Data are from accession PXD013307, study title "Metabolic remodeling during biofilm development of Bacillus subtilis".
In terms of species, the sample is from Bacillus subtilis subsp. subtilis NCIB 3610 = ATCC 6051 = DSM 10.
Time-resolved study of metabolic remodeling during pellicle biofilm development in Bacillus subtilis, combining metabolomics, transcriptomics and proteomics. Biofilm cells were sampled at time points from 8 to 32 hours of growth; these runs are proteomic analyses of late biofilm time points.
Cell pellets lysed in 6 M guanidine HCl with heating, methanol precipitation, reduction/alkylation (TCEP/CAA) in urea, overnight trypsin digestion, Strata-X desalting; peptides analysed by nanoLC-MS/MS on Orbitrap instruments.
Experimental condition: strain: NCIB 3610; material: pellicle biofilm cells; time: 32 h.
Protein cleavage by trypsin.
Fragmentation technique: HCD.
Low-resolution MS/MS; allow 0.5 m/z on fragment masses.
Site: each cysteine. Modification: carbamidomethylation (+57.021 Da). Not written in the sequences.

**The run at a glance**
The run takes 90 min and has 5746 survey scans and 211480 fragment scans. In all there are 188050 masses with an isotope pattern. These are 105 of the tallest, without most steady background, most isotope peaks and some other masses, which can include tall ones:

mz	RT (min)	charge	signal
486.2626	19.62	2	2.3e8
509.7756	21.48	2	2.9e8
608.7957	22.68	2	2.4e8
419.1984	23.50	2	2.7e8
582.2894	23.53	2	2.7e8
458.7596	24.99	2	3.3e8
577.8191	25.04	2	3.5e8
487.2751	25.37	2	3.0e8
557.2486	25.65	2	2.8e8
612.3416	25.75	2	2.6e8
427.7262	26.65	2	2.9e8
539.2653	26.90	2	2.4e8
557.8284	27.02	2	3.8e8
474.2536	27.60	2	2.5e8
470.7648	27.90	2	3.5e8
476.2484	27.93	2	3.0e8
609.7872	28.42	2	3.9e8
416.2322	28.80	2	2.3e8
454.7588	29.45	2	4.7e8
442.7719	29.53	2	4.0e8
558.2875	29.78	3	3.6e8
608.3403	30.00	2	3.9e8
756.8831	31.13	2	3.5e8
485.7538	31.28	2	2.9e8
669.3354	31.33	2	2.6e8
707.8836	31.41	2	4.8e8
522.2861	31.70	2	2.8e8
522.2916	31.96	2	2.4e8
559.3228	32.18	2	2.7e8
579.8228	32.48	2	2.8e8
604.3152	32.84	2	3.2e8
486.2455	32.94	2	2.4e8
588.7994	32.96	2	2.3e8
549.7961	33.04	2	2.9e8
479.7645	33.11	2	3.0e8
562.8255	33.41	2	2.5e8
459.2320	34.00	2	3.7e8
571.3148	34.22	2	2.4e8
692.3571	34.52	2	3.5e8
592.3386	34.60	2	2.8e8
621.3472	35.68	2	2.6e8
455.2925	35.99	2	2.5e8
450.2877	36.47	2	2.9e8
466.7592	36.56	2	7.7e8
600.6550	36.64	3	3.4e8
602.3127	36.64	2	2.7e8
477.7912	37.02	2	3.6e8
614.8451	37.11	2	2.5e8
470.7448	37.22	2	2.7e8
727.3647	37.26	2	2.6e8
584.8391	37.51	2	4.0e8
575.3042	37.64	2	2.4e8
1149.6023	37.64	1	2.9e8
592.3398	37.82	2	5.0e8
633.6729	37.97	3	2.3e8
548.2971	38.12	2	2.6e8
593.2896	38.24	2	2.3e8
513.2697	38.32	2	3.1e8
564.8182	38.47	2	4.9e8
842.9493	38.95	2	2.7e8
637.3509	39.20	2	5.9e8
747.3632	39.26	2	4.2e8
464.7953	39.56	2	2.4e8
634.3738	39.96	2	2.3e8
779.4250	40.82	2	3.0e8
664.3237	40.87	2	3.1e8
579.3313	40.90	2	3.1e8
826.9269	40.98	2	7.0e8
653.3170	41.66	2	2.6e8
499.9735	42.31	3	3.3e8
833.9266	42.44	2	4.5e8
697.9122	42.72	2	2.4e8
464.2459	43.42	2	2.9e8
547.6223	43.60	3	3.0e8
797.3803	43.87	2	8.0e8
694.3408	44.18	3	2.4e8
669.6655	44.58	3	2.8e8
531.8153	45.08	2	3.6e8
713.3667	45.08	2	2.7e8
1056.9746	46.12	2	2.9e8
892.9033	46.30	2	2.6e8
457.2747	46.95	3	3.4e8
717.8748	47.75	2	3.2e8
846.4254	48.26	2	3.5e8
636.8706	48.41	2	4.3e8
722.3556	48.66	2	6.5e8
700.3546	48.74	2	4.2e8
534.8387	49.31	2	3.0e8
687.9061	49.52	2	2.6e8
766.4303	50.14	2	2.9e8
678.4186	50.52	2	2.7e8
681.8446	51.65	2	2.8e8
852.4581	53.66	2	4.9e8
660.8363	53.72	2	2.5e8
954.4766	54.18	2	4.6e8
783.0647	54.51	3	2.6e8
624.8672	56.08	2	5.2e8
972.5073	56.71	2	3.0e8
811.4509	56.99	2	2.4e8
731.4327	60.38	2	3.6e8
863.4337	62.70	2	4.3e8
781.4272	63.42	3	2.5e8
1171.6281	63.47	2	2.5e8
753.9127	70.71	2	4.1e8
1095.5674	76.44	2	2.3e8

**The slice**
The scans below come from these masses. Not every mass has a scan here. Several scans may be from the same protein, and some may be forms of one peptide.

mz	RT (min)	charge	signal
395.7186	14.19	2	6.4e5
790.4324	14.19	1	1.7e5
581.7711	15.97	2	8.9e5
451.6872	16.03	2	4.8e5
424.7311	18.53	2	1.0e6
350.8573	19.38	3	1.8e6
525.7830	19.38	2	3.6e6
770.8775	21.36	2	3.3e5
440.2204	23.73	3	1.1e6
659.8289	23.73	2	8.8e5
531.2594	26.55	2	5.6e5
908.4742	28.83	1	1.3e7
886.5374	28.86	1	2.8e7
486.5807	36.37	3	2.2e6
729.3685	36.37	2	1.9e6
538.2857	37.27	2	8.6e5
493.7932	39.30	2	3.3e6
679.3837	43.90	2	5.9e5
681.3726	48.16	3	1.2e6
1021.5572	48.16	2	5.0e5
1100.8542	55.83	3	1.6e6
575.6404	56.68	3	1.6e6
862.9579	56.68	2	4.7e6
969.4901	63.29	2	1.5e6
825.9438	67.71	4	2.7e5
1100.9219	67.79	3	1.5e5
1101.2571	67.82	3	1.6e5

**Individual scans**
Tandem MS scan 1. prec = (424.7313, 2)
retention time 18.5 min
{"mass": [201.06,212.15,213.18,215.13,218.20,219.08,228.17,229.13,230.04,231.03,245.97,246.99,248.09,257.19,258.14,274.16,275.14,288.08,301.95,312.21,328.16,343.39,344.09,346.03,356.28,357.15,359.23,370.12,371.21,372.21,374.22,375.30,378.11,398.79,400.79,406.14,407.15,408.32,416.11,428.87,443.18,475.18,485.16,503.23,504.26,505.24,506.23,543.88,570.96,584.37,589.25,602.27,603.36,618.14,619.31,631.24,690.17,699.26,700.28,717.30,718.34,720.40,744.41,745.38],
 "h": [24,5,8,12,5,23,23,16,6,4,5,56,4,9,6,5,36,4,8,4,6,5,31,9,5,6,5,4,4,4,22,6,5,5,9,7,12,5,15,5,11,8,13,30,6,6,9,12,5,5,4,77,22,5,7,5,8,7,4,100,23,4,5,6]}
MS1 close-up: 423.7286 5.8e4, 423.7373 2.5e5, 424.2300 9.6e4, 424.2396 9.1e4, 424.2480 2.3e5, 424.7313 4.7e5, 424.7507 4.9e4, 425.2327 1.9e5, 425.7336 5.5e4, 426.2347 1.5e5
Marked peaks: 275.14 y(2) +KK | 374.22 y(3) +V | 503.23 y(4) +E | 602.27 y(5) +V | 717.30 y(6) +D | 246.99 b(2) +MD | 346.03 b(3) +V | 475.18 b(4) +E | 257.19 y(2)-H2O | 357.15 y(3)-NH3 | 584.37 y(5)-H2O | 219.08 a(2) | 375.30 y(3) isotope | 504.26 y(4) isotope | 603.36 y(5) isotope | 718.34 y(6) isotope
Putative peptide: MDVEVKK
Certainty: 99%

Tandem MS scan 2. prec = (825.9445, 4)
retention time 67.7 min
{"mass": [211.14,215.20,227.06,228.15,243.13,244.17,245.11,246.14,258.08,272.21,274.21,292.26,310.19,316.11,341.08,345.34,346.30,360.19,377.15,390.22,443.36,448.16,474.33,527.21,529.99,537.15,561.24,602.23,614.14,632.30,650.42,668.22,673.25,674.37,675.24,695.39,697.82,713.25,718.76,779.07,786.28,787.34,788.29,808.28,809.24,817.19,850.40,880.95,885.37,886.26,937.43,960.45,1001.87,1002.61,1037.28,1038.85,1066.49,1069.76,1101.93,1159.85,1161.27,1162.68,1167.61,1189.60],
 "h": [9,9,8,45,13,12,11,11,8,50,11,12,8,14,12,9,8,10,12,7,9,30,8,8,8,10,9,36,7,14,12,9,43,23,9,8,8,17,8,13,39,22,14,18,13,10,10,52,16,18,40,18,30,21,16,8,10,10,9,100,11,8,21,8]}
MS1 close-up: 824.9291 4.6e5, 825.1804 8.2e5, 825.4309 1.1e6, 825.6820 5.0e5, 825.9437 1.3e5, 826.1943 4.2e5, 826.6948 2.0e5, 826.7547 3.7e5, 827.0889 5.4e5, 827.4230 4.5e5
Marked peaks: 274.21 y(2) +VR | 602.23 y(5) +QEA | 673.25 y(6) +A | 786.28 y(7) +L | 885.37 y(8) +V | 443.36 y(8)++ | 650.42 y(12)++ | 272.21 b(3) +TLG | 527.21 b(5) +RV | 880.95 b(16)++ | 937.43 b(17)++ +I | 1001.87 b(18)++ +E | 668.22 b(18)+++ | 674.37 y(6) isotope | 787.34 y(7) isotope
Putative peptide: TLGRVPTVQEIADHLEIEAEDVVLAQEAVR
Certainty: 99%

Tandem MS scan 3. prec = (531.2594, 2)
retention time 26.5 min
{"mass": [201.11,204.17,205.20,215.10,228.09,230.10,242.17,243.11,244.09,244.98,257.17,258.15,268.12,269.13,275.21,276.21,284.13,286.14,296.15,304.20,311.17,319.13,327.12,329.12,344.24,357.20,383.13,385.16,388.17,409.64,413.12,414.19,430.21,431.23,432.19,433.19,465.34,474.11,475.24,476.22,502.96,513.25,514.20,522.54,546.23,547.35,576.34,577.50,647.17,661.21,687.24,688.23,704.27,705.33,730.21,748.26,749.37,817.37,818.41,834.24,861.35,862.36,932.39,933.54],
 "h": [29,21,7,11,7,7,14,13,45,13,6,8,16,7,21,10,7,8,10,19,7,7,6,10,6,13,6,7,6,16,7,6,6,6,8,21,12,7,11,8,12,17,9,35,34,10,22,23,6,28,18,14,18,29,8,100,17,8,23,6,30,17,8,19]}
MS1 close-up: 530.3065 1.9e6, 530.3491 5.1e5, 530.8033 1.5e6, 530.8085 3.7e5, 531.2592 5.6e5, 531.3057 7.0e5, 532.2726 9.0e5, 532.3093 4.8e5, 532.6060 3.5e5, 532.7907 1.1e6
Marked peaks: 304.20 y(2) +ER | 433.19 y(3) +E | 546.23 y(4) +L | 661.21 y(5) +D | 748.26 y(6) +S | 861.35 y(7) +I | 431.23 y(7)++ | 932.39 y(8) +A | 201.11 b(2) +EA | 296.15 b(3)-H2O | 383.13 b(4)-H2O | 286.14 a(3) or y(2)-H2O | 522.54 precursor-H2O++ | 547.35 y(4) isotope | 749.37 y(6) isotope | 862.36 y(7) isotope
Putative peptide: EAISDLEER
Certainty: 99%

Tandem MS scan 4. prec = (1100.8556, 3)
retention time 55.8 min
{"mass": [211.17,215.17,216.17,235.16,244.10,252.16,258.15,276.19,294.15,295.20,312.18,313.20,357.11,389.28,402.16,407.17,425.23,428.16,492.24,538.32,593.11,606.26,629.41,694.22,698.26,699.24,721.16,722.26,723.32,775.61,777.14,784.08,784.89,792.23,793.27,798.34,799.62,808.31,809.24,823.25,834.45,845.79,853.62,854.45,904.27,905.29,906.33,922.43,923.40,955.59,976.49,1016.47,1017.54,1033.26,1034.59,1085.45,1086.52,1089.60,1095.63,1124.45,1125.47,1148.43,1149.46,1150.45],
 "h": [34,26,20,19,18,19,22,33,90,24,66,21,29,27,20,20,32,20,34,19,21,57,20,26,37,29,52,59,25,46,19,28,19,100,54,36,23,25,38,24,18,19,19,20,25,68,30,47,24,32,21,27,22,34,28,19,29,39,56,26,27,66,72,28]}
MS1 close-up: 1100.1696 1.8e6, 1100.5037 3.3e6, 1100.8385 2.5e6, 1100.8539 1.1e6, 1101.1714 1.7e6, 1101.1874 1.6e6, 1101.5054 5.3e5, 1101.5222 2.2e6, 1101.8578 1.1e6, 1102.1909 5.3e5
Marked peaks: 276.19 y(2) +EK | 492.24 y(4) +SE | 606.26 y(5) +N | 721.16 y(6) +D | 792.23 y(7) +A | 905.29 y(8) +I | 1033.26 y(9) +Q | 1148.43 y(10) +D | 593.11 b(6) | 722.26 b(7) +E | 823.25 b(8) +T | 922.43 b(9) +V | 1085.45 b(10) +Y | 808.31 b(15)++ | 258.15 y(2)-H2O | 1125.47 b(21)-H2O++ | 428.16 a(5) | 904.27 b(9)-H2O or b(17)-H2O++ | 723.32 b(7) isotope | 793.27 y(7) isotope | 906.33 y(8) isotope | 923.40 b(9) isotope
Putative peptide: APSSIHETVYENDGDPITLLDQIADNSEEK
Certainty: 90%

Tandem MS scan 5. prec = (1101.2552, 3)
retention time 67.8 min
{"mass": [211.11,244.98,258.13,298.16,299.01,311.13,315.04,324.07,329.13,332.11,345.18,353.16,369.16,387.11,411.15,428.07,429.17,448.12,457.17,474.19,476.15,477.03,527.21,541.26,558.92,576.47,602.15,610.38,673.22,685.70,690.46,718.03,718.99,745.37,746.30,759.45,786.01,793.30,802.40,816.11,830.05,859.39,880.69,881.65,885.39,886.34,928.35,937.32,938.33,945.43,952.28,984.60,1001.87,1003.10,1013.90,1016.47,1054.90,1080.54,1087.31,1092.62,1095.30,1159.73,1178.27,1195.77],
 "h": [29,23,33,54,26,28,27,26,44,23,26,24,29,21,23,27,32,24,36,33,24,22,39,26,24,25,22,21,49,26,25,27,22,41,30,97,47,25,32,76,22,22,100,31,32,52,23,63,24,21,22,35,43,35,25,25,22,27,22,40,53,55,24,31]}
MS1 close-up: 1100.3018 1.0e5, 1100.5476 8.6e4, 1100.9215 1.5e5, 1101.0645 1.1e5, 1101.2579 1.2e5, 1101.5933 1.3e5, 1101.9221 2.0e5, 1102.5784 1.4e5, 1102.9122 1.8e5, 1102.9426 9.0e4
Marked peaks: 345.18 y(3) +AVR | 474.19 y(4) +E | 602.15 y(5) +Q | 673.22 y(6) +A | 885.39 y(8) +VL | 984.60 y(9) +V | 859.39 y(23)+++ | 428.07 b(4) | 527.21 b(5) +V | 541.26 b(10)++ | 759.45 b(14)++ | 816.11 b(15)++ +L | 880.69 b(16)++ +E | 1001.87 b(18)++ +IE | 411.15 b(4)-NH3 | 1092.62 b(20)-H2O++ | 928.35 b(17)-NH3++ or b(17)-H2O++
Putative peptide: TLGRVPTVQEIADHLEIEAEDVVLAQEAVR with an M+1 precursor
Certainty: 98%

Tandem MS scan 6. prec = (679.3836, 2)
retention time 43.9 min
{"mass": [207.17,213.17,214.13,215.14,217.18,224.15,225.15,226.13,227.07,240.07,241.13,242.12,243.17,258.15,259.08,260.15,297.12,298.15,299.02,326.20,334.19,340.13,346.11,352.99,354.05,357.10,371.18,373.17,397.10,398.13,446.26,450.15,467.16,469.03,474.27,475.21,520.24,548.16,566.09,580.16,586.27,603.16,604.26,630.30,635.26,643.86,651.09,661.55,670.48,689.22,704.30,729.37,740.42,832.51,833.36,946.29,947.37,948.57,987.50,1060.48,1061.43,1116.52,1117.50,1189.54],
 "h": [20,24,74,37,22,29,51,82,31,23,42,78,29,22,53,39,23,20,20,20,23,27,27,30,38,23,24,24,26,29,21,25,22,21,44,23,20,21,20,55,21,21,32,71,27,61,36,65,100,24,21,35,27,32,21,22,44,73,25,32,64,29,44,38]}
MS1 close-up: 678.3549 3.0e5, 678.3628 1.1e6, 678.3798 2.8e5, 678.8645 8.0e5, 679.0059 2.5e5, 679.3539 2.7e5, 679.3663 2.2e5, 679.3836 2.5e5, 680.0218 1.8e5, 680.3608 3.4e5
Marked peaks: 260.15 y(2) +LK | 373.17 y(3) +L | 474.27 y(4) +T | 630.30 y(6) +GV | 729.37 y(7) +V | 987.50 y(9) +EE | 1116.52 y(10) +E | 242.12 b(2) +QL | 371.18 b(3) +E | 224.15 b(2)-H2O | 225.15 b(2)-NH3 | 354.05 b(3)-NH3 | 214.13 a(2) | 670.48 precursor-H2O++
Putative peptide: QLEEEVGVTLLK
Certainty: 99%

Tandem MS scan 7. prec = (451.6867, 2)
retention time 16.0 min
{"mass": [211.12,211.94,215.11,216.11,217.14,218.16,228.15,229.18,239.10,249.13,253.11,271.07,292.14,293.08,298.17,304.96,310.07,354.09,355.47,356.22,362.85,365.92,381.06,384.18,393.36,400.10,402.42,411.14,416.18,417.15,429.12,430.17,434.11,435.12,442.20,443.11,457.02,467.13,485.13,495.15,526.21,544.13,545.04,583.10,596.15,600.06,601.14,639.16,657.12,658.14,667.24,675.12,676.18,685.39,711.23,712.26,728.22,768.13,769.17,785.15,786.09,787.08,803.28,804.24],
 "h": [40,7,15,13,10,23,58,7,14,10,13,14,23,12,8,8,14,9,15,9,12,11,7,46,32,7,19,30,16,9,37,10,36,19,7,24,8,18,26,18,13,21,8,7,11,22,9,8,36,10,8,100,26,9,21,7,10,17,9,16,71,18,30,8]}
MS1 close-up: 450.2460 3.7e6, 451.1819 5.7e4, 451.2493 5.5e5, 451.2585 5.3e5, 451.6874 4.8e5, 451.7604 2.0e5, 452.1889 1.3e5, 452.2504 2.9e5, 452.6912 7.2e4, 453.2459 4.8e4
Marked peaks: 292.14 y(3) +TDG | 429.12 y(4) +H | 215.11 y(4)++ | 544.13 y(5) +D | 675.12 y(6) +M | 803.28 y(7) +Q | 228.15 b(2) +VQ | 712.26 b(6) | 411.14 y(4)-H2O | 211.12 b(2)-NH3 | 430.17 y(4) isotope | 545.04 y(5) isotope | 676.18 y(6) isotope | 804.24 y(7) isotope
Putative peptide: VQMDHTDG
Certainty: 90%

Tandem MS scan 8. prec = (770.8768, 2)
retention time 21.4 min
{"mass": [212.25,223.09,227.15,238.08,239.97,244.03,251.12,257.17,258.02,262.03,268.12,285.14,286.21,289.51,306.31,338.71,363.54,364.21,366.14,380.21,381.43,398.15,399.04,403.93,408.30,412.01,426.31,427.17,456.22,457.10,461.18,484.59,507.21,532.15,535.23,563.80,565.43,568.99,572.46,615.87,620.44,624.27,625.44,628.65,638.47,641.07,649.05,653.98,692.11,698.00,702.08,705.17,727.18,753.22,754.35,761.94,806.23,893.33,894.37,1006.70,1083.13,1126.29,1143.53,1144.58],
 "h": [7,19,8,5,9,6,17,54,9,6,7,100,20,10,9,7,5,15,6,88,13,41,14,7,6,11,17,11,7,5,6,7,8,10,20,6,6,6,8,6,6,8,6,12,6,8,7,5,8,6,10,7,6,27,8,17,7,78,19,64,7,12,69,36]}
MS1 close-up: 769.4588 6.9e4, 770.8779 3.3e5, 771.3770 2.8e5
Marked peaks: 532.15 y(4) | 806.23 y(6) +NC | 893.33 y(7) +S | 1143.53 y(9) +HI | 572.46 y(9)++ | 285.14 b(2) +HF | 398.15 b(3) +I | 535.23 b(4) +H | 380.21 b(3)-H2O | 257.17 a(2) | 507.21 a(4) | 761.94 precursor-H2O++ | 399.04 b(3) isotope | 894.37 y(7) isotope | 1144.58 y(9) isotope
Putative peptide: HFIHISNCQQTR
Certainty: 99%

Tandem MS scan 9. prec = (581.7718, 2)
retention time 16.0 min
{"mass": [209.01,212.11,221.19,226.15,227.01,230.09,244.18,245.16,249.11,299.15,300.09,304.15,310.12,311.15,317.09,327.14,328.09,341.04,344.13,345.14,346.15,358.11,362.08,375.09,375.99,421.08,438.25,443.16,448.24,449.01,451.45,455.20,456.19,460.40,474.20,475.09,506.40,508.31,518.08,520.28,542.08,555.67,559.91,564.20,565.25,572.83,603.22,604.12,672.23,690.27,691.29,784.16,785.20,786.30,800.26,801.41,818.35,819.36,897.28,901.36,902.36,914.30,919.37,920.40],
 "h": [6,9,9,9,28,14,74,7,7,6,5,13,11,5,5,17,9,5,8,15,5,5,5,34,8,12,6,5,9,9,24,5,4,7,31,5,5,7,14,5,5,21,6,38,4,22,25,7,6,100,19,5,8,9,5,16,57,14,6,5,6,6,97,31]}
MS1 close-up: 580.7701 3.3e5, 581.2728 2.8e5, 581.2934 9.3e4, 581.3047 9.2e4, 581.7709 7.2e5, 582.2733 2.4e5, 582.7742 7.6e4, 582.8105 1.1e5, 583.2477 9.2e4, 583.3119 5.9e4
Marked peaks: 304.15 y(2) +ER | 375.09 y(3) +A | 474.20 y(4) +V | 603.22 y(5) +E | 690.27 y(6) +S | 818.35 y(7) +Q | 919.37 y(8) +T | 244.18 b(2) +DQ | 345.14 b(3) +T | 358.11 y(3)-NH3 | 800.26 y(7)-H2O | 801.41 y(7)-NH3 | 901.36 y(8)-H2O | 902.36 y(8)-NH3 | 226.15 b(2)-H2O | 227.01 b(2)-NH3 | 327.14 b(3)-H2O | 455.20 b(4)-H2O | 542.08 b(5)-H2O | 317.09 a(3) | 572.83 precursor-H2O++ | 375.99 y(3) isotope | 475.09 y(4) isotope | 604.12 y(5) isotope | 691.29 y(6) isotope | 819.36 y(7) isotope | 920.40 y(8) isotope
Putative peptide: DQTQSEVAER
Certainty: 99%

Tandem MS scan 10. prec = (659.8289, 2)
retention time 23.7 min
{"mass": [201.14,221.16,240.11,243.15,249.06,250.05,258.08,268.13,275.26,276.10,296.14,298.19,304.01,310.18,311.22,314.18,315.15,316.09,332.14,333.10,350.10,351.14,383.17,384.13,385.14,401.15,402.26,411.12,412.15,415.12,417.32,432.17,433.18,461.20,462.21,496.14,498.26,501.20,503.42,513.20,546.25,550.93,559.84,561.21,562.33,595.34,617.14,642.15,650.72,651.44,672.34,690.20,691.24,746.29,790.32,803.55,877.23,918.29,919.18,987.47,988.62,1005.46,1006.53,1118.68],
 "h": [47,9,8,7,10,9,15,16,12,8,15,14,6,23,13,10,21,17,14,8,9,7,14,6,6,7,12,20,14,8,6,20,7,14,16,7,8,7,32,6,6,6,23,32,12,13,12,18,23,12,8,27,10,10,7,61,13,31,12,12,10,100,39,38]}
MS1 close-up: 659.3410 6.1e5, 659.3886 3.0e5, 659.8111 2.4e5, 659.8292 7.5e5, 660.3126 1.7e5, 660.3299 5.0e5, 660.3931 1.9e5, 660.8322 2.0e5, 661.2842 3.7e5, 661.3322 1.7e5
Against scan 3, this peptide measures about 257.14 Da heavier. Shared peaks include scan 3's b(2). Shifted by that mass: that scan's y(2) to 561.21 (y(4) here), y(3) to 690.20 (y(5) here), y(4) to 803.55 (y(6) here), y(5) to 918.29 (y(7) here), y(6) to 1005.46 (y(8) here).
Marked peaks: 432.17 y(3) +REK | 561.21 y(4) +E | 690.20 y(5) +E | 803.55 y(6) +L | 402.26 y(6)++ | 918.29 y(7) +D | 1005.46 y(8) +S | 503.42 y(8)++ | 1118.68 y(9) +I | 559.84 y(9)++ | 595.34 y(10)++ +A | 201.14 b(2) +EA | 314.18 b(3) +I | 401.15 b(4) +S | 258.08 y(2)-H2O | 415.12 y(3)-NH3 | 672.34 y(5)-H2O | 987.47 y(8)-H2O | 550.93 y(9)-H2O++ | 296.14 b(3)-H2O | 383.17 b(4)-H2O | 498.26 b(5)-H2O | 650.72 precursor-H2O++ | 433.18 y(3) isotope | 562.33 y(4) isotope | 691.24 y(5) isotope | 919.18 y(7) isotope | 1006.53 y(8) isotope
Putative peptide: EAISDLEEREK
Certainty: 99%

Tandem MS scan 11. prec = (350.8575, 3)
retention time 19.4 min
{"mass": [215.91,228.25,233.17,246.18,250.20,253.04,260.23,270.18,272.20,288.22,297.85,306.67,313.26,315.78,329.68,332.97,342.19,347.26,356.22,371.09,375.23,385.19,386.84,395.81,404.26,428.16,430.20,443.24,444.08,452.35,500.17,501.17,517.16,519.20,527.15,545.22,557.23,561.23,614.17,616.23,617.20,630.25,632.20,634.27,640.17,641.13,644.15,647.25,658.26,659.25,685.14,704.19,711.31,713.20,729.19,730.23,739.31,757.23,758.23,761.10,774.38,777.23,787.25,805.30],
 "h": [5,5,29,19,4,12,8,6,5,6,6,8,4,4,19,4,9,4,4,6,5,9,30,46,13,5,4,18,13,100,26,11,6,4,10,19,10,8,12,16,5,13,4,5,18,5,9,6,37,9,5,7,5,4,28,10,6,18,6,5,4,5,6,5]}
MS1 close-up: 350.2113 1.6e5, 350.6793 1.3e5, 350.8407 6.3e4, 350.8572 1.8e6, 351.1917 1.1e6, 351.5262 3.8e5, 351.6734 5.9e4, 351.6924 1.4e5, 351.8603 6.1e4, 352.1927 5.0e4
Marked peaks: 246.18 y(2) +VK | 347.26 y(3) +T | 404.26 y(4) +G | 519.20 y(5) +D | 260.23 y(5)++ | 634.27 y(6) +D | 395.81 y(7)++ +R | 452.35 y(8)++ +I | 647.25 b(5) | 704.19 b(6) +G | 805.30 b(7) +T | 386.84 y(7)-H2O++ | 233.17 a(2)
Putative peptide: FIRDDGTVK
Certainty: 99%

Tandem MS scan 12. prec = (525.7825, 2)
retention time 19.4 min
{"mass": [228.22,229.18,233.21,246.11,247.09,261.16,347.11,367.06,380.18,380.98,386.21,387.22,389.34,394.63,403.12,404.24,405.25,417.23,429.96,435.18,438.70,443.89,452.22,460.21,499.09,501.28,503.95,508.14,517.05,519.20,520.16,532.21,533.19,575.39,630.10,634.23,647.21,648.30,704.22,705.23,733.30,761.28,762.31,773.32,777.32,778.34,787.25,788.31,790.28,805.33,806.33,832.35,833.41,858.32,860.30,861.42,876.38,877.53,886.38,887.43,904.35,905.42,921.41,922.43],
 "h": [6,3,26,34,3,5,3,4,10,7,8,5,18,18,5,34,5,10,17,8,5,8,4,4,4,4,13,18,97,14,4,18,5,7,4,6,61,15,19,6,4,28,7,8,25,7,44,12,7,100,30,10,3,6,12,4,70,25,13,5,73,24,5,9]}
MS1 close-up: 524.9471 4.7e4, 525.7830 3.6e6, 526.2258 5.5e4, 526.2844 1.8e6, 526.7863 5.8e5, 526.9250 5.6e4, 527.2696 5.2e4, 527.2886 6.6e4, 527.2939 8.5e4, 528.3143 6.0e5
The same neutral mass as scan 11, in a different charge state and at about the same time. Recurring here: that scan's b(6), b(7), y(2), y(3), y(4), y(5), y(6) and y(8)++.
Marked peaks: 246.11 y(2) +VK | 347.11 y(3) +T | 404.24 y(4) +G | 519.20 y(5) +D | 634.23 y(6) +D | 790.28 y(7) +R | 452.22 y(8)++ +I | 261.16 b(2) +FI | 417.23 b(3) +R | 532.21 b(4) +D | 647.21 b(5) +D | 704.22 b(6) +G | 805.33 b(7) +T | 904.35 b(8) +V | 386.21 y(4)-H2O | 501.28 y(5)-H2O | 773.32 y(7)-NH3 | 787.25 b(7)-H2O | 233.21 a(2) | 389.34 a(3) | 777.32 a(7) | 886.38 b(8)-H2O or y(8)-NH3 | 517.05 precursor-H2O++ | 405.25 y(4) isotope | 520.16 y(5) isotope | 533.19 b(4) isotope | 648.30 b(5) isotope | 705.23 b(6) isotope | 806.33 b(7) isotope | 905.42 b(8) isotope
Putative peptide: FIRDDGTVK
Certainty: 99%

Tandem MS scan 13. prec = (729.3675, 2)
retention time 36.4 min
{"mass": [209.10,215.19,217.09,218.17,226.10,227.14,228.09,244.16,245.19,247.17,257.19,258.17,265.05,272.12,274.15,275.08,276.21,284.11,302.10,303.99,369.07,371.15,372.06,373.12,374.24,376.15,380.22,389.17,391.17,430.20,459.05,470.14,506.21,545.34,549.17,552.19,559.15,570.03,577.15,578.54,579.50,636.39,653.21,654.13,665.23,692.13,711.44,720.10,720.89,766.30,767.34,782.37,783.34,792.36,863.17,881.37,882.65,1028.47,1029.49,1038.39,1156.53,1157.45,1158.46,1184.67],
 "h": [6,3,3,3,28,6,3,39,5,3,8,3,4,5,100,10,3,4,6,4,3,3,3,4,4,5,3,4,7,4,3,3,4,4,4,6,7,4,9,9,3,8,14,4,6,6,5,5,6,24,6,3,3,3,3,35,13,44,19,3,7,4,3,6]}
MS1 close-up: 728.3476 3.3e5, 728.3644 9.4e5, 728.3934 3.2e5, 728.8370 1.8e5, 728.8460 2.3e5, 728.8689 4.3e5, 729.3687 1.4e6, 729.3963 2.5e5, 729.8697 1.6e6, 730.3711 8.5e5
Marked peaks: 274.15 y(2) +VR | 389.17 y(3) +D | 552.19 y(4) +Y | 653.21 y(5) +T | 766.30 y(6) +L | 881.37 y(7) +D | 1028.47 y(8) +F | 578.54 y(9)++ +K | 636.39 y(10)++ +D | 302.10 b(3) +SVD | 430.20 b(4) +K | 577.15 b(5) +F | 257.19 y(2)-NH3 | 371.15 y(3)-H2O | 284.11 b(3)-H2O | 559.15 b(5)-H2O | 549.17 a(5) | 654.13 y(5) isotope | 767.34 y(6) isotope | 1029.49 y(8) isotope
Putative peptide: SVDKFDLTYDVR
Certainty: 99%

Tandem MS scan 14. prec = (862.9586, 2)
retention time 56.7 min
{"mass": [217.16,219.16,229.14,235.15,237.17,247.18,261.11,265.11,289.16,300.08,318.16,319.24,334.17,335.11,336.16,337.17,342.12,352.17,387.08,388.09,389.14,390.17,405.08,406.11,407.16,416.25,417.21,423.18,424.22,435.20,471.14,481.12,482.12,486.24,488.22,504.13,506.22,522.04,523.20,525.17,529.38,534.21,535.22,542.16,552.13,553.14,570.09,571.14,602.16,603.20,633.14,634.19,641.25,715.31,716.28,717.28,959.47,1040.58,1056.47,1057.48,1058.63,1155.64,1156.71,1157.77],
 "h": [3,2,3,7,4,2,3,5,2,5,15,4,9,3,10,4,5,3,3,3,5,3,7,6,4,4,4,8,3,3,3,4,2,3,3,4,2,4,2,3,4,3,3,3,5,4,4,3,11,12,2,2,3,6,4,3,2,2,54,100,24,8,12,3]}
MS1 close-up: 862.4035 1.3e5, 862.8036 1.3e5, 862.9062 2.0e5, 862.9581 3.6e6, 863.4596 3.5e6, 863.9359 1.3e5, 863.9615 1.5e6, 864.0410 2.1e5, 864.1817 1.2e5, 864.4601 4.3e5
Marked peaks: 416.25 y(3) +IQR | 602.16 y(5) +GE | 715.31 y(6) +I | 959.47 y(8) +MI | 1056.47 y(9) +P | 1155.64 y(10) +V | 235.15 b(2) +FS | 336.16 b(3) +T | 570.09 b(5) +YA | 217.16 b(2)-H2O | 318.16 b(3)-H2O | 481.12 b(4)-H2O | 552.13 b(5)-H2O | 542.16 a(5) | 641.25 a(6)
Putative peptide: FSTYAVPMIIGEIQR
Certainty: 98%

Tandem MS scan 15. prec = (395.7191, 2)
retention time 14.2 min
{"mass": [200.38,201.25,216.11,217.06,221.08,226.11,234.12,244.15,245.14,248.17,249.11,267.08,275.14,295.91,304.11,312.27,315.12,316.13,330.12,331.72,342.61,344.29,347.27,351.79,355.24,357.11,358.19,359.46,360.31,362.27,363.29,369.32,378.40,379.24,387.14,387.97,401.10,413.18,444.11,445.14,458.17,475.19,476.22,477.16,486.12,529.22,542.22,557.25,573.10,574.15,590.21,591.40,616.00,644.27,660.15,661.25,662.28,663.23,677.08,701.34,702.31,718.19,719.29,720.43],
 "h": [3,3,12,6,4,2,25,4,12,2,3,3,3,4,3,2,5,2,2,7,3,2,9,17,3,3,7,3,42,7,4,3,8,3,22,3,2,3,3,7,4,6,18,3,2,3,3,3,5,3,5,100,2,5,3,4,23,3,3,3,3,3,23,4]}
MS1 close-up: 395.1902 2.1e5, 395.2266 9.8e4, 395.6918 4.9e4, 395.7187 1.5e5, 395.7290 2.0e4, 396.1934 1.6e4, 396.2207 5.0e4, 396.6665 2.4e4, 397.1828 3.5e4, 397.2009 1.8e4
Marked peaks: 234.12 y(2) +SK | 347.27 y(3) +L | 476.22 y(4) +E | 591.40 y(5) +D | 719.29 y(6) +K | 360.31 y(6)++ | 315.12 b(3) +AKD | 444.11 b(4) +E | 557.25 b(5) +L | 644.27 b(6) +S | 216.11 y(2)-H2O | 330.12 y(3)-NH3 | 458.17 y(4)-H2O | 701.34 y(6)-H2O | 477.16 y(4) isotope | 720.43 y(6) isotope
Putative peptide: AKDELSK
Certainty: 99%

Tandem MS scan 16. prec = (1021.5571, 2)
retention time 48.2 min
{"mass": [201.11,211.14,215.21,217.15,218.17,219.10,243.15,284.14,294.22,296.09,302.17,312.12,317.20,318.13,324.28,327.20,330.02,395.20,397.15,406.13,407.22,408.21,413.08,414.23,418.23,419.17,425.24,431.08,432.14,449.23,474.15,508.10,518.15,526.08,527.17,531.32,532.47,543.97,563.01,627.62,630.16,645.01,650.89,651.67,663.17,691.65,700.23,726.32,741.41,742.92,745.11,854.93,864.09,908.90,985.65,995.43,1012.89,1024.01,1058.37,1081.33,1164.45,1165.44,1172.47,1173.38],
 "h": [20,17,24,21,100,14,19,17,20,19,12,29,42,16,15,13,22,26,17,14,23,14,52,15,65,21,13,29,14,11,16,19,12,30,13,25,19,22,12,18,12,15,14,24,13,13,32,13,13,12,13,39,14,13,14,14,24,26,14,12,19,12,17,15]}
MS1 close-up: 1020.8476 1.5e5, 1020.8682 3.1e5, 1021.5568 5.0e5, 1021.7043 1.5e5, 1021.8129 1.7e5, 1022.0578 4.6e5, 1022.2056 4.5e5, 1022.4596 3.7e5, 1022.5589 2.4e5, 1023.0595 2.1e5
Marked peaks: 218.17 y(2) +AK | 317.20 y(3) +V | 418.23 y(4) +T | 531.32 y(5) +I | 741.41 y(7) +PI | 985.65 y(9) +DE | 217.15 b(2) +ES | 330.02 b(3) +I | 431.08 b(4) +T | 1172.47 b(10) | 700.23 b(12)++ +EP | 201.11 y(2)-NH3 | 312.12 b(3)-H2O | 413.08 b(4)-H2O | 302.17 a(3) | 414.23 b(4)-H2O isotope | 419.17 y(4) isotope | 1173.38 b(10) isotope
Putative peptide: ESITIEDLRDEPIITVAK
Certainty: 99%

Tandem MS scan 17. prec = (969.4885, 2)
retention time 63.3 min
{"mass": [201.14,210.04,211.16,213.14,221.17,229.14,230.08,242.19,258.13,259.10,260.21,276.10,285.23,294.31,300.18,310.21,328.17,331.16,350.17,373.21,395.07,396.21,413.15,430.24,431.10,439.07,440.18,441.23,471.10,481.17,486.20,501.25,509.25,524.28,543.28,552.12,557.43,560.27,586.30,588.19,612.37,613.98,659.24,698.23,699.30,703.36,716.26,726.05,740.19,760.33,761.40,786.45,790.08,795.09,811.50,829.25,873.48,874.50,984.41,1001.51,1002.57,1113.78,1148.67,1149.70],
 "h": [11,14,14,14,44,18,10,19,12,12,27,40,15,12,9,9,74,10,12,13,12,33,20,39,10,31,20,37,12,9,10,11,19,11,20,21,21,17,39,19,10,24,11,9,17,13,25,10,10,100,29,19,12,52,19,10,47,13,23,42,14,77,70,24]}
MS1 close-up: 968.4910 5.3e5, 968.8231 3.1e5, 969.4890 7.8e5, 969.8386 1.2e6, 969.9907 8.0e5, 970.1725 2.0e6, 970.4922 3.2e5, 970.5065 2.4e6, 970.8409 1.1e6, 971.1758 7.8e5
Marked peaks: 260.21 y(2) +LK | 373.21 y(3) +L | 430.24 y(4) +G | 543.28 y(5) +I | 703.36 y(6) +C | 760.33 y(7) +G | 873.48 y(8) +I | 1001.51 y(9) +Q | 501.25 y(9)++ | 1148.67 y(10) +F | 795.09 y(14)++ | 221.17 b(2) +GY | 350.17 b(3) +E | 790.08 b(7) | 242.19 y(2)-H2O | 413.15 y(4)-NH3 | 659.24 b(6)-H2O | 431.10 y(4) isotope | 761.40 y(7) isotope | 874.50 y(8) isotope | 1002.57 y(9) isotope | 1149.70 y(10) isotope
Putative peptide: GYEPDDLFQIGCIGLLK
Certainty: 99%

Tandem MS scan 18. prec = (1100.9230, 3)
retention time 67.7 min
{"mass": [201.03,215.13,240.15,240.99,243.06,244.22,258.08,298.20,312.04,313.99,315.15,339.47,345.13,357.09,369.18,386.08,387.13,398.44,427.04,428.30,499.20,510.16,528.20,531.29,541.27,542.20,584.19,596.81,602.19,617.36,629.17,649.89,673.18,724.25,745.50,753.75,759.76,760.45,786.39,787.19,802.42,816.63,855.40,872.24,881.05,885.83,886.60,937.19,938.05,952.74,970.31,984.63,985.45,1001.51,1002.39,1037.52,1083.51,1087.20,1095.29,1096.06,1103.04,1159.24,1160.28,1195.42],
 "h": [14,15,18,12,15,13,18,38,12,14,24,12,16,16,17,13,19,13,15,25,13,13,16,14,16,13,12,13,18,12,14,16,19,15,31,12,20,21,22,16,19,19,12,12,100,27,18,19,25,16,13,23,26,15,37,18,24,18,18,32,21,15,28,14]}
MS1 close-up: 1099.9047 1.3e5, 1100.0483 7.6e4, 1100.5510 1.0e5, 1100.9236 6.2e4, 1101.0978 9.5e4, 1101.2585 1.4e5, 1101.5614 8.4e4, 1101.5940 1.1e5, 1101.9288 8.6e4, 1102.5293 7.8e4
Same neutral mass as scan 2, at another charge and at about the same time. The peaks in common include scan 2's b(17)++, b(18)++, y(5) and y(7).
Marked peaks: 345.13 y(3) +AVR | 602.19 y(5) +QE | 786.39 y(7) +LA | 984.63 y(9) +VV | 215.13 b(2) +TL | 428.30 b(4) +GR | 937.19 b(17)++ | 1001.51 b(18)++ +E | 1159.24 b(21)++ +AED | 1095.29 precursor-H2O+++
Putative peptide: TLGRVPTVQEIADHLEIEAEDVVLAQEAVR
Certainty: 90%

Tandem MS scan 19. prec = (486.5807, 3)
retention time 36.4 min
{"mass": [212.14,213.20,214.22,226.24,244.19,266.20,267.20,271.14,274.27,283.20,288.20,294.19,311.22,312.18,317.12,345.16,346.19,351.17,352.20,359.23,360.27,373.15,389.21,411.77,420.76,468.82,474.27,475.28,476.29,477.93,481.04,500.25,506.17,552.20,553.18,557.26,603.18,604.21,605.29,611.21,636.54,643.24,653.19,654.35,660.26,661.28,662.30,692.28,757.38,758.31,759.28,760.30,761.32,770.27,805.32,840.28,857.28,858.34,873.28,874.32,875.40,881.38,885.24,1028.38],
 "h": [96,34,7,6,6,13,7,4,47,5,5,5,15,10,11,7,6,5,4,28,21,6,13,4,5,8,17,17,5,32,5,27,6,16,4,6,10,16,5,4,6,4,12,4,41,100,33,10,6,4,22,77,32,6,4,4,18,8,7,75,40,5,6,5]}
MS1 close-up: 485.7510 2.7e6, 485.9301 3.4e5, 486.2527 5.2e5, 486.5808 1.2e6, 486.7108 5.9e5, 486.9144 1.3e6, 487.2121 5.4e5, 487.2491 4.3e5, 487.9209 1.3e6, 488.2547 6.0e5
The same neutral mass as scan 13, in a different charge state and at about the same time. The peaks in common include that scan's y(2), y(3), y(4), y(5), y(7) and y(8).
Marked peaks: 274.27 y(2) +VR | 389.21 y(3) +D | 552.20 y(4) +Y | 653.19 y(5) +T | 881.38 y(7) +DL | 1028.38 y(8) +F | 692.28 b(6) | 805.32 b(7) +L | 553.18 y(4) isotope | 654.35 y(5) isotope
Putative peptide: SVDKFDLTYDVR
Certainty: 90%

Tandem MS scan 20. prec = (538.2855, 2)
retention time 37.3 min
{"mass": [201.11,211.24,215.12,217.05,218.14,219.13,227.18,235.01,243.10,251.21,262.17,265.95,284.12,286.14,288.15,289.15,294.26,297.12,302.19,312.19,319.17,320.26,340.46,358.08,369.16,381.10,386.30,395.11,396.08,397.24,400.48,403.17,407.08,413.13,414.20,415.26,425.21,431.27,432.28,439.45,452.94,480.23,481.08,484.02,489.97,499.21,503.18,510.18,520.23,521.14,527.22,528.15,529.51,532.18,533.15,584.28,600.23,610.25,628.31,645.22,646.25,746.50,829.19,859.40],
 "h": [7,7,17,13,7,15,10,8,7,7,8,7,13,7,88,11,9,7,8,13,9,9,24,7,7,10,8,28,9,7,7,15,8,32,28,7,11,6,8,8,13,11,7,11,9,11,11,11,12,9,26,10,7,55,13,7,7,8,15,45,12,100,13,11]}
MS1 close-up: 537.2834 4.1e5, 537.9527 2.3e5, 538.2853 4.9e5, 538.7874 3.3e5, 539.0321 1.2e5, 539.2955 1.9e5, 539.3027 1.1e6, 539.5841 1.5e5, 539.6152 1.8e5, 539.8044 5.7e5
Marked peaks: 288.15 y(2) +LR | 403.17 y(3) +D | 532.18 y(4) +E | 645.22 y(5) +I | 746.50 y(6) +T | 859.40 y(7) +I | 217.05 b(2) +ES | 431.27 b(4) +IT | 628.31 y(5)-NH3 | 312.19 b(3)-H2O | 413.13 b(4)-H2O | 302.19 a(3) | 533.15 y(4) isotope | 646.25 y(5) isotope
Putative peptide: ESITIEDLR
Certainty: 99%

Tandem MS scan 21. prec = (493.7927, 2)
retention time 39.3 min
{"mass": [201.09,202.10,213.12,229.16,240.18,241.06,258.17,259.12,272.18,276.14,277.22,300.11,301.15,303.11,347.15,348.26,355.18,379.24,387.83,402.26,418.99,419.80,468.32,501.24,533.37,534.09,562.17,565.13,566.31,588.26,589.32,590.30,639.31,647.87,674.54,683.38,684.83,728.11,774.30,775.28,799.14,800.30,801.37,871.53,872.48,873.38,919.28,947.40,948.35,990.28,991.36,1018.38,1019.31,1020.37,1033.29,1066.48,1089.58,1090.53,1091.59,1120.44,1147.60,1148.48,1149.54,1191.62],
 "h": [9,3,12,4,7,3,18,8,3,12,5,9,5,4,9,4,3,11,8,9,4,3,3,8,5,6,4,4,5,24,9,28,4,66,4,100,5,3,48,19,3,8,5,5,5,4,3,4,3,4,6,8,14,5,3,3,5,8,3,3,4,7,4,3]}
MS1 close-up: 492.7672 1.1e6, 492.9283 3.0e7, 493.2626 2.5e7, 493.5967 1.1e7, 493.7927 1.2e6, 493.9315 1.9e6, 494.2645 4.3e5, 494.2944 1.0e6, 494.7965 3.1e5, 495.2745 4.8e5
Marked peaks: 303.11 y(2) +QR | 402.26 y(3) +V | 501.24 y(4) +V | 588.26 y(5) +S | 774.30 y(6) +W | 387.83 y(6)++ | 213.12 b(2) +LV | 468.32 b(4)-H2O | 589.32 y(5) isotope | 775.28 y(6) isotope
Putative peptide: LVWSVVQR
Certainty: 99%

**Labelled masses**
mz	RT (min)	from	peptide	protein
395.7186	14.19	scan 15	AKDELSK	sigF
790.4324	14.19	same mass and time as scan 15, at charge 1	AKDELSK	sigF
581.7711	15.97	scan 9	DQTQSEVAER	sigF
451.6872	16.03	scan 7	VQMDHTDG	sigF
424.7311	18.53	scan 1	MDVEVKK	sigF
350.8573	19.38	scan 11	FIRDDGTVK	sigF
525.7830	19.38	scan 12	FIRDDGTVK	sigF
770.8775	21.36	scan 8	HFIHISNCQQTR	alsR
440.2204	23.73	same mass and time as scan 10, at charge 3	EAISDLEEREK	sigF
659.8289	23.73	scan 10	EAISDLEEREK	sigF
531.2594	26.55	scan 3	EAISDLEER	sigF
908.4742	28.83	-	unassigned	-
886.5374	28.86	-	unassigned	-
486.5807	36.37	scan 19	SVDKFDLTYDVR	sigF
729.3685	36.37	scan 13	SVDKFDLTYDVR	sigF
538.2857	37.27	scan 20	ESITIEDLR	alsR
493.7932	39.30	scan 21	LVWSVVQR	sigF
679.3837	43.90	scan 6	QLEEEVGVTLLK	alsR
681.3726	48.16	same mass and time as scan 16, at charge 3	ESITIEDLRDEPIITVAK	alsR
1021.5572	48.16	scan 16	ESITIEDLRDEPIITVAK	alsR
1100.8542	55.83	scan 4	APSSIHETVYENDGDPITLLDQIADNSEEK	sigF
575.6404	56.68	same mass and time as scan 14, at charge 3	FSTYAVPMIIGEIQR	sigF
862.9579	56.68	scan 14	FSTYAVPMIIGEIQR	sigF
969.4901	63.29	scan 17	GYEPDDLFQIGCIGLLK	sigF
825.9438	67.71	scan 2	TLGRVPTVQEIADHLEIEAEDVVLAQEAVR	sigF
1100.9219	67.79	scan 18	TLGRVPTVQEIADHLEIEAEDVVLAQEAVR	sigF
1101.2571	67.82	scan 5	TLGRVPTVQEIADHLEIEAEDVVLAQEAVR with an M+1 precursor	sigF

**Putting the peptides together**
- Scans 1, 2, 3, 4, 5, 7, 9, 10, 11, 12, 13, 14, 15, 17, 18, 19 and 21: 13 peptides of RNA polymerase sigma-F factor (sigF, P07860). These scans cover residues 1-7, 44-51, 56-108, 123-189, 198-208, 218-227 and 248-255 of its 255 residues.
- Scans 6, 8, 16 and 20: 4 peptides of HTH-type transcriptional regulator AlsR (alsR, Q04778). These scans cover residues 38-49, 179-196 and 283-294 of its 302 residues.